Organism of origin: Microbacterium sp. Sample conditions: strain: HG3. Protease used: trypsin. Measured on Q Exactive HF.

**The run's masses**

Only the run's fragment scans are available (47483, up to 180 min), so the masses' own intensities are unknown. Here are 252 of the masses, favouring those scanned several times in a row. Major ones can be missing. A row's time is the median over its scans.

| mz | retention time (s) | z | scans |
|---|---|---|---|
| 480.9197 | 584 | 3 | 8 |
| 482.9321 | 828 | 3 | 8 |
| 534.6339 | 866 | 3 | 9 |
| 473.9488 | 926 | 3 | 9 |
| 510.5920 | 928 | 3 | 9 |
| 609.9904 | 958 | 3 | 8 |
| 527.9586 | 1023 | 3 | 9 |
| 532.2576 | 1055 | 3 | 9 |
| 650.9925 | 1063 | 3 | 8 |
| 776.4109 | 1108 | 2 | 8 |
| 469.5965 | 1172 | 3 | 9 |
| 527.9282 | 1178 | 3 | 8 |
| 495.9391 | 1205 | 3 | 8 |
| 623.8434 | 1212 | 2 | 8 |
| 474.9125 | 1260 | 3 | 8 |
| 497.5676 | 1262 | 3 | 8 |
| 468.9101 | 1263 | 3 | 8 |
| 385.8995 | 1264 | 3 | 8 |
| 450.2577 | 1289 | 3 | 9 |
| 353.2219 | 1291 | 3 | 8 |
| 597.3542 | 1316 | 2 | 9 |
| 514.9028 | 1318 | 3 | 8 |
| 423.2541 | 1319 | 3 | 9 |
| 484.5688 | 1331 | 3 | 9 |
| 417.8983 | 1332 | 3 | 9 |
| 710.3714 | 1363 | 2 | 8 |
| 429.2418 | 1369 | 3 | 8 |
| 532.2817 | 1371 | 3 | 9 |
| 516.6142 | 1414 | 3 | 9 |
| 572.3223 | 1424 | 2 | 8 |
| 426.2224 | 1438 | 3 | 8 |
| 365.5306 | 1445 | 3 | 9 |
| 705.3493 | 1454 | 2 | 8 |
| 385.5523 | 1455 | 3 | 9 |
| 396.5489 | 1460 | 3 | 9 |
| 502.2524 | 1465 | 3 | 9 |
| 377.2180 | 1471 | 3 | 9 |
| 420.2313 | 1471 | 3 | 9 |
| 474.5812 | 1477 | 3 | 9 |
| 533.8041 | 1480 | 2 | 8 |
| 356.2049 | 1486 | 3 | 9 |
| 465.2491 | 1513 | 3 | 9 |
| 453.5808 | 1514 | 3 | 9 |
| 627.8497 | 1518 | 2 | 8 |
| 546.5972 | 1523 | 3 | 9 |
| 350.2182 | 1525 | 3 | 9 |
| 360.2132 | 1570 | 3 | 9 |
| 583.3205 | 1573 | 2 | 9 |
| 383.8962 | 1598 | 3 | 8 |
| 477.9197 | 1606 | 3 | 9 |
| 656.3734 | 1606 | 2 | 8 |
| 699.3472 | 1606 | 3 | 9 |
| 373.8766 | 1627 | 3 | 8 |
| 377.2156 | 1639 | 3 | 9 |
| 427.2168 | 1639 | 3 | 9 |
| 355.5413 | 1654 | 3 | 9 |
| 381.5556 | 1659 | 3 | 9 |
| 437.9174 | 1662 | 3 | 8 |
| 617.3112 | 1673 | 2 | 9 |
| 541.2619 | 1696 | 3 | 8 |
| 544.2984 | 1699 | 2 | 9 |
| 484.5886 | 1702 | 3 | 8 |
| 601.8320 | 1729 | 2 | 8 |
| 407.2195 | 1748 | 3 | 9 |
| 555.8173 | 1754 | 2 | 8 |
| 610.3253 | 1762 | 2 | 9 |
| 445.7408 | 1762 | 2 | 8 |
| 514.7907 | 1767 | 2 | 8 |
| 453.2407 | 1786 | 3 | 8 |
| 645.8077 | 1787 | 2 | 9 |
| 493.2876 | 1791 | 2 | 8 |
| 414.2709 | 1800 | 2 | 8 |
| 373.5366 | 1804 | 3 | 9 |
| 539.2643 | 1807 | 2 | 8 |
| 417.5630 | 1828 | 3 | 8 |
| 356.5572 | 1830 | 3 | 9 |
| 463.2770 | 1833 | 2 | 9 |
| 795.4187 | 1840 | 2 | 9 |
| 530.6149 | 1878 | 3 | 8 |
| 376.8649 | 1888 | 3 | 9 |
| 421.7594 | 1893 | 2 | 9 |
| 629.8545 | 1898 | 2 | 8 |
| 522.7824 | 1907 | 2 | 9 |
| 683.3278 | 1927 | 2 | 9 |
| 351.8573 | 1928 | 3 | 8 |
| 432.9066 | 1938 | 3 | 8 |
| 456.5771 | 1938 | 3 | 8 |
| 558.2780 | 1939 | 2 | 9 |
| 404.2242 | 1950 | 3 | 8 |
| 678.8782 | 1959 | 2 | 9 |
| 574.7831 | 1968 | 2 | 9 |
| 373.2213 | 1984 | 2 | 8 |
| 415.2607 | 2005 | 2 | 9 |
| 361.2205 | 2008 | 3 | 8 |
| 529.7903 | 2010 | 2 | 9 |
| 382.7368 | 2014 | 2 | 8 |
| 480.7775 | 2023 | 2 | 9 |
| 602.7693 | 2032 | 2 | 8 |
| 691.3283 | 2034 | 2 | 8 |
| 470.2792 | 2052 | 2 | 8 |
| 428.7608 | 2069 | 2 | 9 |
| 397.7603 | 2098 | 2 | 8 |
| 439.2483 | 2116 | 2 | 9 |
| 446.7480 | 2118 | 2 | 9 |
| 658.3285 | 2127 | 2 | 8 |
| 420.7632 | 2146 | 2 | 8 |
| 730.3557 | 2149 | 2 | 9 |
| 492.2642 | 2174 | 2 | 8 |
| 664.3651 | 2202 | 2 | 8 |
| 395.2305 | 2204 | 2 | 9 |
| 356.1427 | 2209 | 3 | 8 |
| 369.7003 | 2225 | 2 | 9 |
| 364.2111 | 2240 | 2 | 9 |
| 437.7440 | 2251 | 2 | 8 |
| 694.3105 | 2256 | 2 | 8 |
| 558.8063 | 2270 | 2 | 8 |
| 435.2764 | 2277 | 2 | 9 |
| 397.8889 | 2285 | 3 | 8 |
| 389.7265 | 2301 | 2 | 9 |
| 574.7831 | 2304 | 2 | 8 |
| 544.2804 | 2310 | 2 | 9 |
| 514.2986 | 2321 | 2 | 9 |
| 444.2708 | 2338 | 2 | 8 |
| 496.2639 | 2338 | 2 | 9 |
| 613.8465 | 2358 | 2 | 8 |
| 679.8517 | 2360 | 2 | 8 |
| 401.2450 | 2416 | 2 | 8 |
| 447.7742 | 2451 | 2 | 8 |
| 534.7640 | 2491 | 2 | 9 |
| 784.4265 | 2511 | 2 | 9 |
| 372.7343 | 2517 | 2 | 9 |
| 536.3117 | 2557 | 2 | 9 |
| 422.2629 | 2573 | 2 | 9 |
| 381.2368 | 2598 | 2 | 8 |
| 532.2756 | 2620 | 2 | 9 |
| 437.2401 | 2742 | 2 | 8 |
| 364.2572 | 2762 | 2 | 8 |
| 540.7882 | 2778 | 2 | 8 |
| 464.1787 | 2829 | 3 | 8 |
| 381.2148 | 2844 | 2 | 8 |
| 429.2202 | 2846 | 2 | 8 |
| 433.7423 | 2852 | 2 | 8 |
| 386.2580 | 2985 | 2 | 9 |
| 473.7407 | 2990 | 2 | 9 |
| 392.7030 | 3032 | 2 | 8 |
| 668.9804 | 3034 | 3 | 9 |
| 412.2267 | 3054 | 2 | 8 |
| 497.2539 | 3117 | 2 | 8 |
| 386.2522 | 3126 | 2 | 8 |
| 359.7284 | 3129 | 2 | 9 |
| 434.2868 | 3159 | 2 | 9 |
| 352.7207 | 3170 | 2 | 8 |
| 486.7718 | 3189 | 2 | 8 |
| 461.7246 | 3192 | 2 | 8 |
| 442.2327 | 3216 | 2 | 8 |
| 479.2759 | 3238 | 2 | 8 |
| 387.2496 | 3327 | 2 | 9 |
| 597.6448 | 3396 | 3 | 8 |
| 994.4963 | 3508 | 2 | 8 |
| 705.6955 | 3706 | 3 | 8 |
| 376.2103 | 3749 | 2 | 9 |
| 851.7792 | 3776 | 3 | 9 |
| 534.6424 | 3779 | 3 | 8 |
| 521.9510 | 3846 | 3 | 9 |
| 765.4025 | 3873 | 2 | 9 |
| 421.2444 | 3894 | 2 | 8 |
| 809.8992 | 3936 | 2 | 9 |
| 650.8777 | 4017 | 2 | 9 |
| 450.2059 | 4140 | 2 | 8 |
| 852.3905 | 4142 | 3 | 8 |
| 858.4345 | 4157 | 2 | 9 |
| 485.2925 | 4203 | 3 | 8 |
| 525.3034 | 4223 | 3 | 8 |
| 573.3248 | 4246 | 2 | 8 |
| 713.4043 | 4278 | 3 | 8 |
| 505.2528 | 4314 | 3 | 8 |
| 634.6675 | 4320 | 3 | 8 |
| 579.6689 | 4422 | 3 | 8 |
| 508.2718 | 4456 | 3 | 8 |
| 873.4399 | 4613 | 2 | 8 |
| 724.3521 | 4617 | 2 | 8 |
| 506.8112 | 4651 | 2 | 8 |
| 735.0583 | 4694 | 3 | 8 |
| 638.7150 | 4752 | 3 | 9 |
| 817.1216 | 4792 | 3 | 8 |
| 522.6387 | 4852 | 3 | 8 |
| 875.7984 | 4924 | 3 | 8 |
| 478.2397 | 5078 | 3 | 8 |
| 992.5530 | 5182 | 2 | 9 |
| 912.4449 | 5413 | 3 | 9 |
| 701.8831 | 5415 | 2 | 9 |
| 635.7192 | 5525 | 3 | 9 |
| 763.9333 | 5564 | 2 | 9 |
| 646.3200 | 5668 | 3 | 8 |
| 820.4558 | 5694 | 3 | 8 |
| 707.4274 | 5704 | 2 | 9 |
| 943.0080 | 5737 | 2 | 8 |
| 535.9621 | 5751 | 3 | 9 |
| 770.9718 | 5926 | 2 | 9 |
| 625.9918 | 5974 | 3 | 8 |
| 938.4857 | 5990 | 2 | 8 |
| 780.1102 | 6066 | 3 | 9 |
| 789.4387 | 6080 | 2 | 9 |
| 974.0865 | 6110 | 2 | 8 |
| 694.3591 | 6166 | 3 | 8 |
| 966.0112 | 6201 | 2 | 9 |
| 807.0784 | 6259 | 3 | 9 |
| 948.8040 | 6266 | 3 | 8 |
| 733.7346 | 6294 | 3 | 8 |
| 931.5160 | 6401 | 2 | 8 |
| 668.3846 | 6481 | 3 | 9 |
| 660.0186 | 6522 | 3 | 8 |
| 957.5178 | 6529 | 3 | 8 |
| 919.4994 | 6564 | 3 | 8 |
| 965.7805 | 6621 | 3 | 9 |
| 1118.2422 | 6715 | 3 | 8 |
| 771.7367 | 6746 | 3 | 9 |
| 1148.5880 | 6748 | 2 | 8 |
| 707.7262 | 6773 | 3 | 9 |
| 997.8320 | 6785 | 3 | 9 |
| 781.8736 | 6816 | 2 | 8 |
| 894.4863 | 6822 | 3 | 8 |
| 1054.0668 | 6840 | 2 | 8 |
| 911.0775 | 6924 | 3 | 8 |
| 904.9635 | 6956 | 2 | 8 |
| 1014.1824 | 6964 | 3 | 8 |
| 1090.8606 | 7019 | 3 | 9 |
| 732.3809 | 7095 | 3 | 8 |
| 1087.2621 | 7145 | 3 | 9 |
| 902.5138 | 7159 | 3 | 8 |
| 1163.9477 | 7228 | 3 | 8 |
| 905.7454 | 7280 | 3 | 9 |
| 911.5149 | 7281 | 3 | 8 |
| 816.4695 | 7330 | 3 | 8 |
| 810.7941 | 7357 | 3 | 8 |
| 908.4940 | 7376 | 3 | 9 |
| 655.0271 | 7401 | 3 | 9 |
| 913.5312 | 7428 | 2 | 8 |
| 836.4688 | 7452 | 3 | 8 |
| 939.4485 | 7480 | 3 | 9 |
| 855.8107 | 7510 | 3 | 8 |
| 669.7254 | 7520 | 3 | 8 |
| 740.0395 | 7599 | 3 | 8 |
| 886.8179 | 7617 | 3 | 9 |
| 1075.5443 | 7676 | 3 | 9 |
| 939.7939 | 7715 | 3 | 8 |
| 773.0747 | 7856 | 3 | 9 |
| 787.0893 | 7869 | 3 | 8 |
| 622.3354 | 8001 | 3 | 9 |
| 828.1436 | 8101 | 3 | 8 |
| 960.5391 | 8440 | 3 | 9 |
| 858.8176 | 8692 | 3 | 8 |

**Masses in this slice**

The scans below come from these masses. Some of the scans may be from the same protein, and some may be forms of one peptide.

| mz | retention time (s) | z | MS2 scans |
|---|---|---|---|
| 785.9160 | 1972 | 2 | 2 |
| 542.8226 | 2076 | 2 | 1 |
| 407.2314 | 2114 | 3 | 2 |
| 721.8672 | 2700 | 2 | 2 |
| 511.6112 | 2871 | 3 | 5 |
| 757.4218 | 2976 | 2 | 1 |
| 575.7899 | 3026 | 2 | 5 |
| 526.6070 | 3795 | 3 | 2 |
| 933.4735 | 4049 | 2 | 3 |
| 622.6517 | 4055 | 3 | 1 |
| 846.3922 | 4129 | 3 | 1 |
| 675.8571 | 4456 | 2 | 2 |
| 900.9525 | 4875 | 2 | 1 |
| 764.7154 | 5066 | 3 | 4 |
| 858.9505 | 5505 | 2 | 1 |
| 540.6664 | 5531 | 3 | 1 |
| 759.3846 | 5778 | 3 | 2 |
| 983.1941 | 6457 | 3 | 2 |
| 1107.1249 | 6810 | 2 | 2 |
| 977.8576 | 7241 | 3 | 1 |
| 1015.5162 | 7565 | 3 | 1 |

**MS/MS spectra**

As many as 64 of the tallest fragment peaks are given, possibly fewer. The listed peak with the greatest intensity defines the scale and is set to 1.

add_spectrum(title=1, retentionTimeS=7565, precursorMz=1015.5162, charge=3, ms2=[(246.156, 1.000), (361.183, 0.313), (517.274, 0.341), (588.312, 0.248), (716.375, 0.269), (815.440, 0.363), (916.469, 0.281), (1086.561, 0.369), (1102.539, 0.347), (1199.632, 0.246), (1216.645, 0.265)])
Putative peptide: VALELGGSDPFIVLSTDDLDATVQAGVDAR (0.90)
Explained peaks:
246.156: y_2
361.183: y_3
517.274: y_5
588.312: y_6
716.375: y_7
815.440: y_8
1102.539: y_11
1086.561: b_11
1199.632: b_12

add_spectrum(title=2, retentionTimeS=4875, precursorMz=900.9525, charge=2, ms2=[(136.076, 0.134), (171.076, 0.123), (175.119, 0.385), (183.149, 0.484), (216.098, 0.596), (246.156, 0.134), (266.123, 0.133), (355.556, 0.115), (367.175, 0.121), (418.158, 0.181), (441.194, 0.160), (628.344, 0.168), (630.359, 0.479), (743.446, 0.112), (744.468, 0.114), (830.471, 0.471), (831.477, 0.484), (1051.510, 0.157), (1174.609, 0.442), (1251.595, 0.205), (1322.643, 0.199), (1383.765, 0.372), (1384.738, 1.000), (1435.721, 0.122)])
Putative peptide: TNSDPIDDISIGGEVIR (0.90)
Explained peaks:
175.119: y_1
630.359: y_6
743.446: y_7
830.471: y_8
1383.765: y_13
216.098: b_2
418.158: b_4
831.477: y_8 iso1
Probably co-isolated: GAHTLAAEATELFEDAR (2+), giving y_2 246.156, b_3 266.123, b_4 367.175, y_9 1051.510, y_11 1251.595

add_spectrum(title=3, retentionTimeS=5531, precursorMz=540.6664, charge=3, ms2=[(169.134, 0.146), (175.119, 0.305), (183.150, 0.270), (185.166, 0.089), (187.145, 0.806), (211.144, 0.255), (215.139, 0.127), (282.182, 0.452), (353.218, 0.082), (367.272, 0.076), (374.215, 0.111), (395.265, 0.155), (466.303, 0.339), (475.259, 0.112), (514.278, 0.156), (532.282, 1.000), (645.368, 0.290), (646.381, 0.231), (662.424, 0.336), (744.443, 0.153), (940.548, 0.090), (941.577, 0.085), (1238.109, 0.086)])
Putative peptide: TLPLAIAPVVIGTGAAR (0.99)
Explained peaks:
175.119: y_1
374.215: y_4
475.259: y_5
532.282: y_6
645.368: y_7
744.443: y_8
940.548: y_10
215.139: b_2
514.278: y_6-H2O
646.381: y_14-NH3^2
662.424: b_7-H2O
187.145: a_2
183.150: int LP-CO
211.144: int LP
282.182: int PLA
353.218: int AIAP
395.265: int LPLA
466.303: int PLAIA

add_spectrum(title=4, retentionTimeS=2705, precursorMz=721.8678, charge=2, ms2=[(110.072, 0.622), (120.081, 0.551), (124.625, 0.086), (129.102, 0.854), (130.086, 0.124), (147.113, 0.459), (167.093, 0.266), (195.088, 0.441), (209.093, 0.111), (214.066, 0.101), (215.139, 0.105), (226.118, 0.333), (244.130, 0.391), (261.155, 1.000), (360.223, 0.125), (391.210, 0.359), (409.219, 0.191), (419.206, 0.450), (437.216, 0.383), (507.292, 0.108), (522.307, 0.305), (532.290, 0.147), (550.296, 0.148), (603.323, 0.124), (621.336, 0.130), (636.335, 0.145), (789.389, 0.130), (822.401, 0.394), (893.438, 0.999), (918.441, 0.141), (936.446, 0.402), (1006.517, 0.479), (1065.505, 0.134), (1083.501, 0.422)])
Putative peptide: ELGHLAADEFVNK (0.99)
Explained peaks:
147.113: y_1
261.155: y_2
360.223: y_3
507.292: y_4
636.335: y_5
822.401: y_7
893.438: y_8
1006.517: y_9
437.216: b_4
550.296: b_5
621.336: b_6
936.446: b_9
1083.501: b_10
129.102: y_1-H2O
130.086: y_1-NH3
244.130: y_2-NH3
419.206: b_4-H2O
532.290: b_5-H2O
603.323: b_6-H2O
789.389: b_8-H2O
918.441: b_9-H2O
1065.505: b_10-H2O
215.139: a_2
409.219: a_4
522.307: a_5
167.093: int GH-CO
195.088: int GH
110.072: imm H
120.081: imm F

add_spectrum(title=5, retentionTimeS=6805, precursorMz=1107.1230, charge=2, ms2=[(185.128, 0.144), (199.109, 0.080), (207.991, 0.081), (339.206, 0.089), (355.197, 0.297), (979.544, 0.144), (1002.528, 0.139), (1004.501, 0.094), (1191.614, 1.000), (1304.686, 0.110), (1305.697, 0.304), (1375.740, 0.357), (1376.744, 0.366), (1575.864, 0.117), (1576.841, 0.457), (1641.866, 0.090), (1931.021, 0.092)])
Putative peptide: ALVPTGVSIALPDGYAAFVVPR (0.90)
Explained peaks:
979.544: y_9
1191.614: y_11
1304.686: y_12
1375.740: y_13
1575.864: y_15
185.128: b_2
199.109: int PT
355.197: int VPTG
1376.744: y_13 iso1

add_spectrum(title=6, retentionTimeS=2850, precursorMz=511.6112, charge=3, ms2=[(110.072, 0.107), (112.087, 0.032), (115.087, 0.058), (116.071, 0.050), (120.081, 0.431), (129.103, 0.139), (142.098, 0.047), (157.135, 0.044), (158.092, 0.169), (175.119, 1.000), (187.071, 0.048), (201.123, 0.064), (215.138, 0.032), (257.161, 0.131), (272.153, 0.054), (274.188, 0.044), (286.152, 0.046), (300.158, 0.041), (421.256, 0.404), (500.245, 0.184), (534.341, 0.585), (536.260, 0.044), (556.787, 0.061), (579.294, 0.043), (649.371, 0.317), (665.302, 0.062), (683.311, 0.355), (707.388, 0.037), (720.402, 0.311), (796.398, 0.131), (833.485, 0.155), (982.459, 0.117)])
Putative peptide: ERREELADIFVR (0.99)
Explained peaks:
175.119: y_1
274.188: y_2
421.256: y_3
534.341: y_4
649.371: y_5
720.402: y_6
833.485: y_7
286.152: b_2
500.245: b_8^2
556.787: b_9^2
158.092: y_1-NH3
257.161: y_2-NH3
683.311: b_5-NH3
796.398: b_6-NH3
982.459: b_8-NH3
187.071: int AD
300.158: int LAD
112.087: imm R-NH3
120.081: imm F

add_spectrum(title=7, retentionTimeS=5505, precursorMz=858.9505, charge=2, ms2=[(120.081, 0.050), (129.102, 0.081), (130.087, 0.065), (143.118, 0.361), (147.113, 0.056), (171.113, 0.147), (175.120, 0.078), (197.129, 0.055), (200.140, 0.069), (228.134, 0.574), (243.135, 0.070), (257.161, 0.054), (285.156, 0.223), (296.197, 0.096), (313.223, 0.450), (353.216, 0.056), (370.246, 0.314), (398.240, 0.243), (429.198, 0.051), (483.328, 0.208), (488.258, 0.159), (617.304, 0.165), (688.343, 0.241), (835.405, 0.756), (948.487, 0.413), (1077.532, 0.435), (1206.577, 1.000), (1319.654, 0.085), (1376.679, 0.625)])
Putative peptide: LGGIGIEEIFAENQAR (0.99)
Explained peaks:
175.120: y_1
488.258: y_4
617.304: y_5
688.343: y_6
835.405: y_7
948.487: y_8
1077.532: y_9
1206.577: y_10
1319.654: y_11
1376.679: y_12
171.113: b_2
228.134: b_3
398.240: b_5
143.118: a_2
200.140: a_3
370.246: a_5
243.135: int IE
285.156: int GGIG
429.198: int GIEE
120.081: imm F

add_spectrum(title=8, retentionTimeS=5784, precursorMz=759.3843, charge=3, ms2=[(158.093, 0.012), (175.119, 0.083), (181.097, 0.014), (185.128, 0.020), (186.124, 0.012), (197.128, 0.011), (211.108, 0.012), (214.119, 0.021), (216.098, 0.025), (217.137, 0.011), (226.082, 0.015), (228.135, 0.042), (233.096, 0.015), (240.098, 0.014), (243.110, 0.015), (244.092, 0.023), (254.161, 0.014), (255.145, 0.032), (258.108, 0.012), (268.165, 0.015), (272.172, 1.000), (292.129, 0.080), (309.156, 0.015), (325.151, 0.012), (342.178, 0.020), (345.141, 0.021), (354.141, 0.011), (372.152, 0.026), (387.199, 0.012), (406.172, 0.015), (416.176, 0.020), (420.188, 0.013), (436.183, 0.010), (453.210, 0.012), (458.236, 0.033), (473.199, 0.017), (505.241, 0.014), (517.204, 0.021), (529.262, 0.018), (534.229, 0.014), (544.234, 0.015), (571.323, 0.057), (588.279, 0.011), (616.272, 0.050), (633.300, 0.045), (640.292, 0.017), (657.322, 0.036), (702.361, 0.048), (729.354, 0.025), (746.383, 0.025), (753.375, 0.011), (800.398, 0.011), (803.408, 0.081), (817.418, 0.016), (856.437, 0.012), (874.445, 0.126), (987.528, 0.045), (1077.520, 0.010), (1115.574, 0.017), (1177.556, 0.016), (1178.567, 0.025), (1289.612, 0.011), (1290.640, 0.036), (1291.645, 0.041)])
Putative peptide: GAYQNVLATNEQIATMIADPR (0.99)
Explained peaks:
175.119: y_1
272.172: y_2
387.199: y_3
458.236: y_4
571.323: y_5
702.361: y_6
803.408: y_7
874.445: y_8
987.528: y_9
292.129: b_3
420.188: b_4
534.229: b_5
633.300: b_6
746.383: b_7
817.418: b_8
1289.612: b_12
158.093: y_1-NH3
254.161: y_2-H2O
255.145: y_2-NH3
856.437: y_8-H2O
517.204: b_5-NH3
616.272: b_6-NH3
729.354: b_7-NH3
800.398: b_8-NH3
753.375: prec-H2O^3
185.128: int LA
186.124: int NV-CO
214.119: int NV
216.098: int TN
226.082: int NE-H2O
233.096: int TM
240.098: int EQ-H2O
243.110: int QN
244.092: int NE
258.108: int EQ
342.178: int QNV
345.141: int TNE
354.141: int NEQ-H2O
372.152: int NEQ
406.172: int YQN
416.176: int ATNE
473.199: int TNEQ
505.241: int YQNV

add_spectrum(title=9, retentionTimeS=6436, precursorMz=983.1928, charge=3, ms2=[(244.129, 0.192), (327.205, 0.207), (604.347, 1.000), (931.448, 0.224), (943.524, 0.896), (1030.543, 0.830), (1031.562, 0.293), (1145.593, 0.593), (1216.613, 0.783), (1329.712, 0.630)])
Putative peptide: VADKIEAGM[Oxidation]VYVNLVLADSPELPFGGVK (0.90)
Explained peaks:
604.347: y_6
943.524: y_9
1145.593: y_11
1216.613: y_12
1329.712: y_13
931.448: b_9
1030.543: b_10
244.129: int DK
327.205: int VNL

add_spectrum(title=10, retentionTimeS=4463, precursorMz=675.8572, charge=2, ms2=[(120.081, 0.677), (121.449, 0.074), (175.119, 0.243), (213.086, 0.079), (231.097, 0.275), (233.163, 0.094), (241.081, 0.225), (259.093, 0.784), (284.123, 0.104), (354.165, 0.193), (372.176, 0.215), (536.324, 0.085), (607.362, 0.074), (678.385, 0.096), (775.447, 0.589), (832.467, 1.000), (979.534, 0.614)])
Putative peptide: EELFGPAAVVYR (0.99)
Explained peaks:
175.119: y_1
536.324: y_4
775.447: y_7
832.467: y_8
979.534: y_9
259.093: b_2
372.176: b_3
241.081: b_2-H2O
354.165: b_3-H2O
231.097: a_2
120.081: imm F

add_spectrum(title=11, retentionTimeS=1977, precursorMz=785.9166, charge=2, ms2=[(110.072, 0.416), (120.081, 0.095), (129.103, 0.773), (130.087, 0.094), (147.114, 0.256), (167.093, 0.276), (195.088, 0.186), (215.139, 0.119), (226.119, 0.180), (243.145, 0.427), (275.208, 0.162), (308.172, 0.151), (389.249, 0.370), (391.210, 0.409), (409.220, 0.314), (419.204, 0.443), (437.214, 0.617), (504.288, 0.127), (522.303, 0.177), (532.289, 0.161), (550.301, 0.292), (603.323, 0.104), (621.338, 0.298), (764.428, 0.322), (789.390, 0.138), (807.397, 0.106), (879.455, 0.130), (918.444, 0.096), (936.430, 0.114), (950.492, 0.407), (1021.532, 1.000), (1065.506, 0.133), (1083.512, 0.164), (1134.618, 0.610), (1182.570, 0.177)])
Against scan 4, the neutral mass is about 128.10 Da heavier. Recurring here: scan 4's b_4, b_5, b_6, b_9, b_10 and y_1. Shifted by that mass: that scan's y_2 to 389.249 (y_3 here), y_5 to 764.428 (y_6 here), y_7 to 950.492 (y_8 here), y_8 to 1021.532 (y_9 here), y_9 to 1134.618 (y_10 here).
Putative peptide: ELGHLAADEFVNKK (0.99)
Explained peaks:
147.114: y_1
275.208: y_2
389.249: y_3
764.428: y_6
879.455: y_7
950.492: y_8
1021.532: y_9
1134.618: y_10
437.214: b_4
550.301: b_5
621.338: b_6
807.397: b_8
936.430: b_9
1083.512: b_10
1182.570: b_11
129.103: y_1-H2O
130.087: y_1-NH3
419.204: b_4-H2O
532.289: b_5-H2O
603.323: b_6-H2O
789.390: b_8-H2O
918.444: b_9-H2O
1065.506: b_10-H2O
215.139: a_2
409.220: a_4
522.303: a_5
167.093: int GH-CO
195.088: int GH
243.145: int NK
308.172: int LGH
110.072: imm H
120.081: imm F

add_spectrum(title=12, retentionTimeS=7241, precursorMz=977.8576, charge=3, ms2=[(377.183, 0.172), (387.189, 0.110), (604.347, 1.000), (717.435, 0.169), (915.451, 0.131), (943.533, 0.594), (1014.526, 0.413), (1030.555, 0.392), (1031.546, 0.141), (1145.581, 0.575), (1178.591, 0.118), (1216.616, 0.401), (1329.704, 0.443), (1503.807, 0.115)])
Compared with scan 9, this peptide measures about 16.01 Da lighter. The peaks in common include scan 9's y_6, y_9, y_11, y_12 and y_13. Moved by the same mass: that scan's b_9 to 915.451, b_10 to 1014.526.
Putative peptide: VADKIEAGMVYVNLVLADSPELPFGGVK (0.90)
Explained peaks:
604.347: y_6
717.435: y_7
943.533: y_9
1030.555: y_10
1145.581: y_11
1216.616: y_12
1329.704: y_13
915.451: b_9
1014.526: b_10
1503.807: b_14
377.183: int YVN
387.189: int LADS

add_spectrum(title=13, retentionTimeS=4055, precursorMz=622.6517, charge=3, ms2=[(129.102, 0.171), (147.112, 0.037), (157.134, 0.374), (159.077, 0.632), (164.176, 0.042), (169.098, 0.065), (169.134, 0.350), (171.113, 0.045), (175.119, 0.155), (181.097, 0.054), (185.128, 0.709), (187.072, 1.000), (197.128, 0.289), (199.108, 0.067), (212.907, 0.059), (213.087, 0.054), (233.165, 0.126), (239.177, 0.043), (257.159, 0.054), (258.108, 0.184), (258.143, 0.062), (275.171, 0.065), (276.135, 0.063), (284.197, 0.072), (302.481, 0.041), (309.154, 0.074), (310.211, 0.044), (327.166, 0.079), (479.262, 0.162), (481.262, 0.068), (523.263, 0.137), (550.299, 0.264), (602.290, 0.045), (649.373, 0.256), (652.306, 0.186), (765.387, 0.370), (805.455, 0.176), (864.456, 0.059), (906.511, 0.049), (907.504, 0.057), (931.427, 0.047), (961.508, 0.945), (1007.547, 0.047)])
Putative peptide: DAAPTQFQTTGVVAGFQK (0.99)
Explained peaks:
147.112: y_1
275.171: y_2
479.262: y_4
550.299: y_5
649.373: y_6
805.455: y_8
906.511: y_9
1007.547: y_10
187.072: b_2
258.108: b_3
129.102: y_1-H2O
257.159: y_2-H2O
258.143: y_2-NH3
159.077: a_2
276.135: int AGF
309.154: int PTQ-H2O
327.166: int PTQ
602.290: int PTQFQ
Probably co-isolated: ALVPVLEGYQR (2+), giving y_1 175.119, b_2 185.128, b_3 284.197, y_4 523.263, y_5 652.306, y_6 765.387, y_7 864.456, y_8 961.508

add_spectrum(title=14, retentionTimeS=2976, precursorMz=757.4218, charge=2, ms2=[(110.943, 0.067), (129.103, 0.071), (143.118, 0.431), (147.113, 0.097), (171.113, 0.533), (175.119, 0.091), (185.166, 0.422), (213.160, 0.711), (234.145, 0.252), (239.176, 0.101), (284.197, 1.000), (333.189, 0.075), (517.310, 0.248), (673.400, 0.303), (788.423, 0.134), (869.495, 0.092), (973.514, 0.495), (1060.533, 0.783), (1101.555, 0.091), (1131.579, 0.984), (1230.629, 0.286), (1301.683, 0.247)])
Putative peptide: VLAVASGQDGVALASR (0.99)
Explained peaks:
175.119: y_1
333.189: y_3
517.310: y_5
673.400: y_7
788.423: y_8
973.514: y_10
1060.533: y_11
1131.579: y_12
1230.629: y_13
1301.683: y_14
213.160: b_2
284.197: b_3
185.166: a_2
143.118: int AV-CO
171.113: int AV

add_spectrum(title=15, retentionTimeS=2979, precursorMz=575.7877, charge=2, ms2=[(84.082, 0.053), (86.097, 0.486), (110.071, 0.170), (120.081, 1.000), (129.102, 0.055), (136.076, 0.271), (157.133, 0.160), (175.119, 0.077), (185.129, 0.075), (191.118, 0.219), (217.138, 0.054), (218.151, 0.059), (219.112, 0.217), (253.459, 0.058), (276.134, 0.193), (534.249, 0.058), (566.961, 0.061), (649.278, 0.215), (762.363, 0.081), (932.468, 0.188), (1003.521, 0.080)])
Putative peptide: FAGLLDSGGDAK (0.70); else FAGILDSGGDAK (0.20)
These differ only by I and L, which have the same mass.
Explained peaks for the leading candidate:
218.151: y_2
534.249: y_6
649.278: y_7
762.363: y_8
932.468: y_10
219.112: b_2
276.134: b_3
129.102: y_1-H2O
191.118: a_2
84.082: imm K-NH3
86.097: imm L/I
120.081: imm F

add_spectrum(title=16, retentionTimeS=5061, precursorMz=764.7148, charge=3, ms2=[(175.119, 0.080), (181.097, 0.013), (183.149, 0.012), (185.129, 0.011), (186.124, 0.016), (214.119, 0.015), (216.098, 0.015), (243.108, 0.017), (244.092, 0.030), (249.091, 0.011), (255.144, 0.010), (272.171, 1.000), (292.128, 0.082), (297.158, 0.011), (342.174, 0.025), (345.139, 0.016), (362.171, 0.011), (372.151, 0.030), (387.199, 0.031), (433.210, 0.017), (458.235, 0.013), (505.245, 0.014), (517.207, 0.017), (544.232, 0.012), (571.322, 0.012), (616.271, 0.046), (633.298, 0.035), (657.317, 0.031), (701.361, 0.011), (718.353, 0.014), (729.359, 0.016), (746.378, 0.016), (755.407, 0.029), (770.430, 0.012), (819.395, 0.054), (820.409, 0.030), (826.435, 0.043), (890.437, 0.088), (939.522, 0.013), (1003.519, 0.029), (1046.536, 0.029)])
Compared with scan 8, the neutral mass is about 15.99 Da heavier. Shared peaks include that scan's b_3, b_6, b_7, y_1, y_2, y_3, y_4 and y_5. Moved by the same mass: that scan's y_6 to 718.353, y_7 to 819.395, y_8 to 890.437, y_9 to 1003.519.
Putative peptide: GAYQNVLATNEQIATM[Oxidation]IADPR (0.99)
Explained peaks:
175.119: y_1
272.171: y_2
387.199: y_3
458.235: y_4
571.322: y_5
718.353: y_6
819.395: y_7
890.437: y_8
1003.519: y_9
292.128: b_3
633.298: b_6
746.378: b_7
255.144: y_2-NH3
755.407: y_7-CH4SO
826.435: y_8-CH4SO
939.522: y_9-CH4SO
517.207: b_5-NH3
616.271: b_6-NH3
729.359: b_7-NH3
185.129: int LA
186.124: int NV-CO
214.119: int NV
216.098: int TN
243.108: int QN
244.092: int NE
249.091: int TM[Oxidation]
342.174: int QNV
345.139: int TNE
362.171: int TM[Oxidation]I
372.151: int NEQ
433.210: int IATM[Oxidation]

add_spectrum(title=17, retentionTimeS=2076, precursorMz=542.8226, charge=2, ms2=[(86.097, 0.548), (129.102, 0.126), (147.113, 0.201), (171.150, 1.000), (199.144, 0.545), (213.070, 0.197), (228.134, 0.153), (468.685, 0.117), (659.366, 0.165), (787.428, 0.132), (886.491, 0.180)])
Putative peptide: VVVQVDGQLK (0.90)
Explained peaks:
147.113: y_1
659.366: y_6
787.428: y_7
886.491: y_8
199.144: b_2
129.102: y_1-H2O
171.150: a_2
228.134: int VQ
86.097: imm L/I

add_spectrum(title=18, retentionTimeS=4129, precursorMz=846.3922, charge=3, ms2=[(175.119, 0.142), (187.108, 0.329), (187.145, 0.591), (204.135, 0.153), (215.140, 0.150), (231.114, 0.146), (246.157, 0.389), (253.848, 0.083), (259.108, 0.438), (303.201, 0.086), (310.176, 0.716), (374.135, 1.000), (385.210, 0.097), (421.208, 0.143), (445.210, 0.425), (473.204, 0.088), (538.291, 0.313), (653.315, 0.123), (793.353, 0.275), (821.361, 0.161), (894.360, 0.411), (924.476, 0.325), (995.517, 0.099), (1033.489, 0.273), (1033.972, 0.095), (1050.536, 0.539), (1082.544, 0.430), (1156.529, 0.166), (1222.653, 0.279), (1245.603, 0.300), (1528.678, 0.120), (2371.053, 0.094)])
Putative peptide: unknown

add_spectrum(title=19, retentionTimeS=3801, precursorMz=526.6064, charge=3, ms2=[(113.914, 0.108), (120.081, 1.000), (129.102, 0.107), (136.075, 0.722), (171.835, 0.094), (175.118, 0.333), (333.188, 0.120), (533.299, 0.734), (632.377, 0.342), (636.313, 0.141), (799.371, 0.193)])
Putative peptide: AGHELGAYFVSLSAR (0.90)
Explained peaks:
175.118: y_1
333.188: y_3
533.299: y_5
632.377: y_6
636.313: b_7
799.371: b_8
120.081: imm F
136.075: imm Y

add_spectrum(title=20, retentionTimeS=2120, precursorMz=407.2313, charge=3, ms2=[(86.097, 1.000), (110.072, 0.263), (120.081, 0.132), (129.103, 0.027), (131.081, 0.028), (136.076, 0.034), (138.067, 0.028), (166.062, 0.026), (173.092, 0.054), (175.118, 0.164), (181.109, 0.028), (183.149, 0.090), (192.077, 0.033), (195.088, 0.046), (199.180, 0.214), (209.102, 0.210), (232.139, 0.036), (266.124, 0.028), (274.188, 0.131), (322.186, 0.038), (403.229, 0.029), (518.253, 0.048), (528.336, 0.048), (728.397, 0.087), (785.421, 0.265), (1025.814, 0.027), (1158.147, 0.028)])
Putative peptide: LLAHGPLDEVR (0.99)
Explained peaks:
175.118: y_1
274.188: y_2
403.229: y_3
518.253: y_4
728.397: y_6
785.421: y_7
199.180: a_2
181.109: int AH-CO
195.088: int HG
209.102: int AH
266.124: int AHG
322.186: int LAH
86.097: imm L/I
110.072: imm H

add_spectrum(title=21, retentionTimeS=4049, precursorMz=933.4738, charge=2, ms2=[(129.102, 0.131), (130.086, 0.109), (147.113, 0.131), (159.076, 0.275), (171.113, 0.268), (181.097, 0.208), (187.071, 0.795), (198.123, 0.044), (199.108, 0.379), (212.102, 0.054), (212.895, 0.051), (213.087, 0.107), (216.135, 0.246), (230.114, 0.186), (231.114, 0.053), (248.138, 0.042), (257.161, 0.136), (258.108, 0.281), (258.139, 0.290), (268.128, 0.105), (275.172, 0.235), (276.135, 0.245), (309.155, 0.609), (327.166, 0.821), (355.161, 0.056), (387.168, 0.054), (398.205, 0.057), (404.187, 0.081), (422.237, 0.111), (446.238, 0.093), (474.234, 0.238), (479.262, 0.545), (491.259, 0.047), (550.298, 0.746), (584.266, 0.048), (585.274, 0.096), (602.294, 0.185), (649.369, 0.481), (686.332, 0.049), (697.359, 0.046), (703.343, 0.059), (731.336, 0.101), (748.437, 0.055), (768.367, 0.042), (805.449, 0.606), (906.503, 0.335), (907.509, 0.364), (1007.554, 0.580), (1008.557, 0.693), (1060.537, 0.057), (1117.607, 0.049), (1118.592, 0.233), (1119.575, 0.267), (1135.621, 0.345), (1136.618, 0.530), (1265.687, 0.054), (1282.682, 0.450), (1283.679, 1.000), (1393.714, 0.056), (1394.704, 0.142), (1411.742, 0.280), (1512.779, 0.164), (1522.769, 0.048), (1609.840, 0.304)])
The same neutral mass as scan 13, at another charge and at about the same time. The peaks in common include that scan's y_1, y_2, y_4, y_5, y_6, y_8, y_9 and y_10.
Putative peptide: DAAPTQFQTTGVVAGFQK (0.99)
Explained peaks:
147.113: y_1
275.172: y_2
422.237: y_3
479.262: y_4
550.298: y_5
649.369: y_6
748.437: y_7
805.449: y_8
906.503: y_9
1007.554: y_10
1135.621: y_11
1282.682: y_12
187.071: b_2
258.108: b_3
355.161: b_4
584.266: b_6
731.336: b_7
129.102: y_1-H2O
130.086: y_1-NH3
257.161: y_2-H2O
1117.607: y_11-H2O
1118.592: y_11-NH3
1393.714: y_13-NH3
697.359: y_13-NH3^2
159.076: a_2
230.114: a_3
327.166: a_4
703.343: a_7
171.113: int VA
181.097: int PT-H2O
199.108: int PT
248.138: int QF-CO
276.135: int QF
398.205: int APTQ
474.234: int PTQF
602.294: int PTQFQ
907.509: y_9 iso1
1008.557: y_10 iso1

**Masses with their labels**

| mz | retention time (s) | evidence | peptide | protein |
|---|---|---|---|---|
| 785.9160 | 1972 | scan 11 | ELGHLAADEFVNKK | Succinate-semialdehyde dehydrogenase (A0A4Y4B152) |
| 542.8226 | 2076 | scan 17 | VVVQVDGQLK | Glutamate synthase (A0A4Y4B5C8) |
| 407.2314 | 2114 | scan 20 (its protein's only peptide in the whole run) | LLAHGPLDEVR | ABC transporter ATP-binding protein (A0AAJ5VCL7) (rests on one peptide) |
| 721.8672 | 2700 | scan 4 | ELGHLAADEFVNK | Succinate-semialdehyde dehydrogenase (A0A4Y4B152) |
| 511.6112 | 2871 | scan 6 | ERREELADIFVR | Succinate-semialdehyde dehydrogenase (A0A4Y4B152) |
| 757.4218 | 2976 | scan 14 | VLAVASGQDGVALASR | - |
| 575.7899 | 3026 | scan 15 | FAGLLDSGGDAK (I or L uncertain) | RNA-binding S4 domain-containing protein (A0ACD4B6L7) |
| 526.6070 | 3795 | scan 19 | AGHELGAYFVSLSAR | Glutamate synthase (A0A4Y4B5C8) |
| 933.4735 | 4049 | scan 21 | DAAPTQFQTTGVVAGFQK | - |
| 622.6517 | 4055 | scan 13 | DAAPTQFQTTGVVAGFQK | - |
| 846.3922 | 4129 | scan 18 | unknown | - |
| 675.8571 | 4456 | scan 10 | EELFGPAAVVYR | Succinate-semialdehyde dehydrogenase (A0A4Y4B152) |
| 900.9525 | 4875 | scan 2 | TNSDPIDDISIGGEVIR | RNA-binding S4 domain-containing protein (A0ACD4B6L7) |
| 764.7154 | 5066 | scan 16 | GAYQNVLATNEQIATM[Oxidation]IADPR | Succinate-semialdehyde dehydrogenase (A0A4Y4B152) |
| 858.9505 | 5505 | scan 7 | LGGIGIEEIFAENQAR | Glutamate synthase (A0A4Y4B5C8) |
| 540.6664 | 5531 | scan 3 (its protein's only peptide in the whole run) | TLPLAIAPVVIGTGAAR | menA (rests on one peptide) |
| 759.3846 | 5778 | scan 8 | GAYQNVLATNEQIATMIADPR | Succinate-semialdehyde dehydrogenase (A0A4Y4B152) |
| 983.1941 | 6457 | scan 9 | VADKIEAGM[Oxidation]VYVNLVLADSPELPFGGVK | Succinate-semialdehyde dehydrogenase (A0A4Y4B152) |
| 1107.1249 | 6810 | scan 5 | ALVPTGVSIALPDGYAAFVVPR | - |
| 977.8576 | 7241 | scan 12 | VADKIEAGMVYVNLVLADSPELPFGGVK | Succinate-semialdehyde dehydrogenase (A0A4Y4B152) |
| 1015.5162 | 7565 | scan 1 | VALELGGSDPFIVLSTDDLDATVQAGVDAR | Succinate-semialdehyde dehydrogenase (A0A4Y4B152) |

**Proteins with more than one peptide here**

- Scans 1, 4, 6, 8, 9, 10, 11, 12 and 16: 7 peptides of Succinate-semialdehyde dehydrogenase (MLI01_04300, A0A4Y4B152, Microbacterium maritypicum). These scans cover residues 62-73, 181-201, 228-257, 358-369, 402-429 and 436-449 of its 454 residues.
- Scans 2 and 15: 2 peptides of RNA-binding S4 domain-containing protein (NMQ05_17825, A0ACD4B6L7, Microbacterium maritypicum). These scans cover residues 2-18 and 25-36 of its 75 residues.
- Scans 7, 17 and 19: 3 peptides of Glutamate synthase (MLI01_18760, A0A4Y4B5C8, Microbacterium maritypicum). These scans cover residues 186-200, 770-785 and 1093-1102 of its 1525 residues.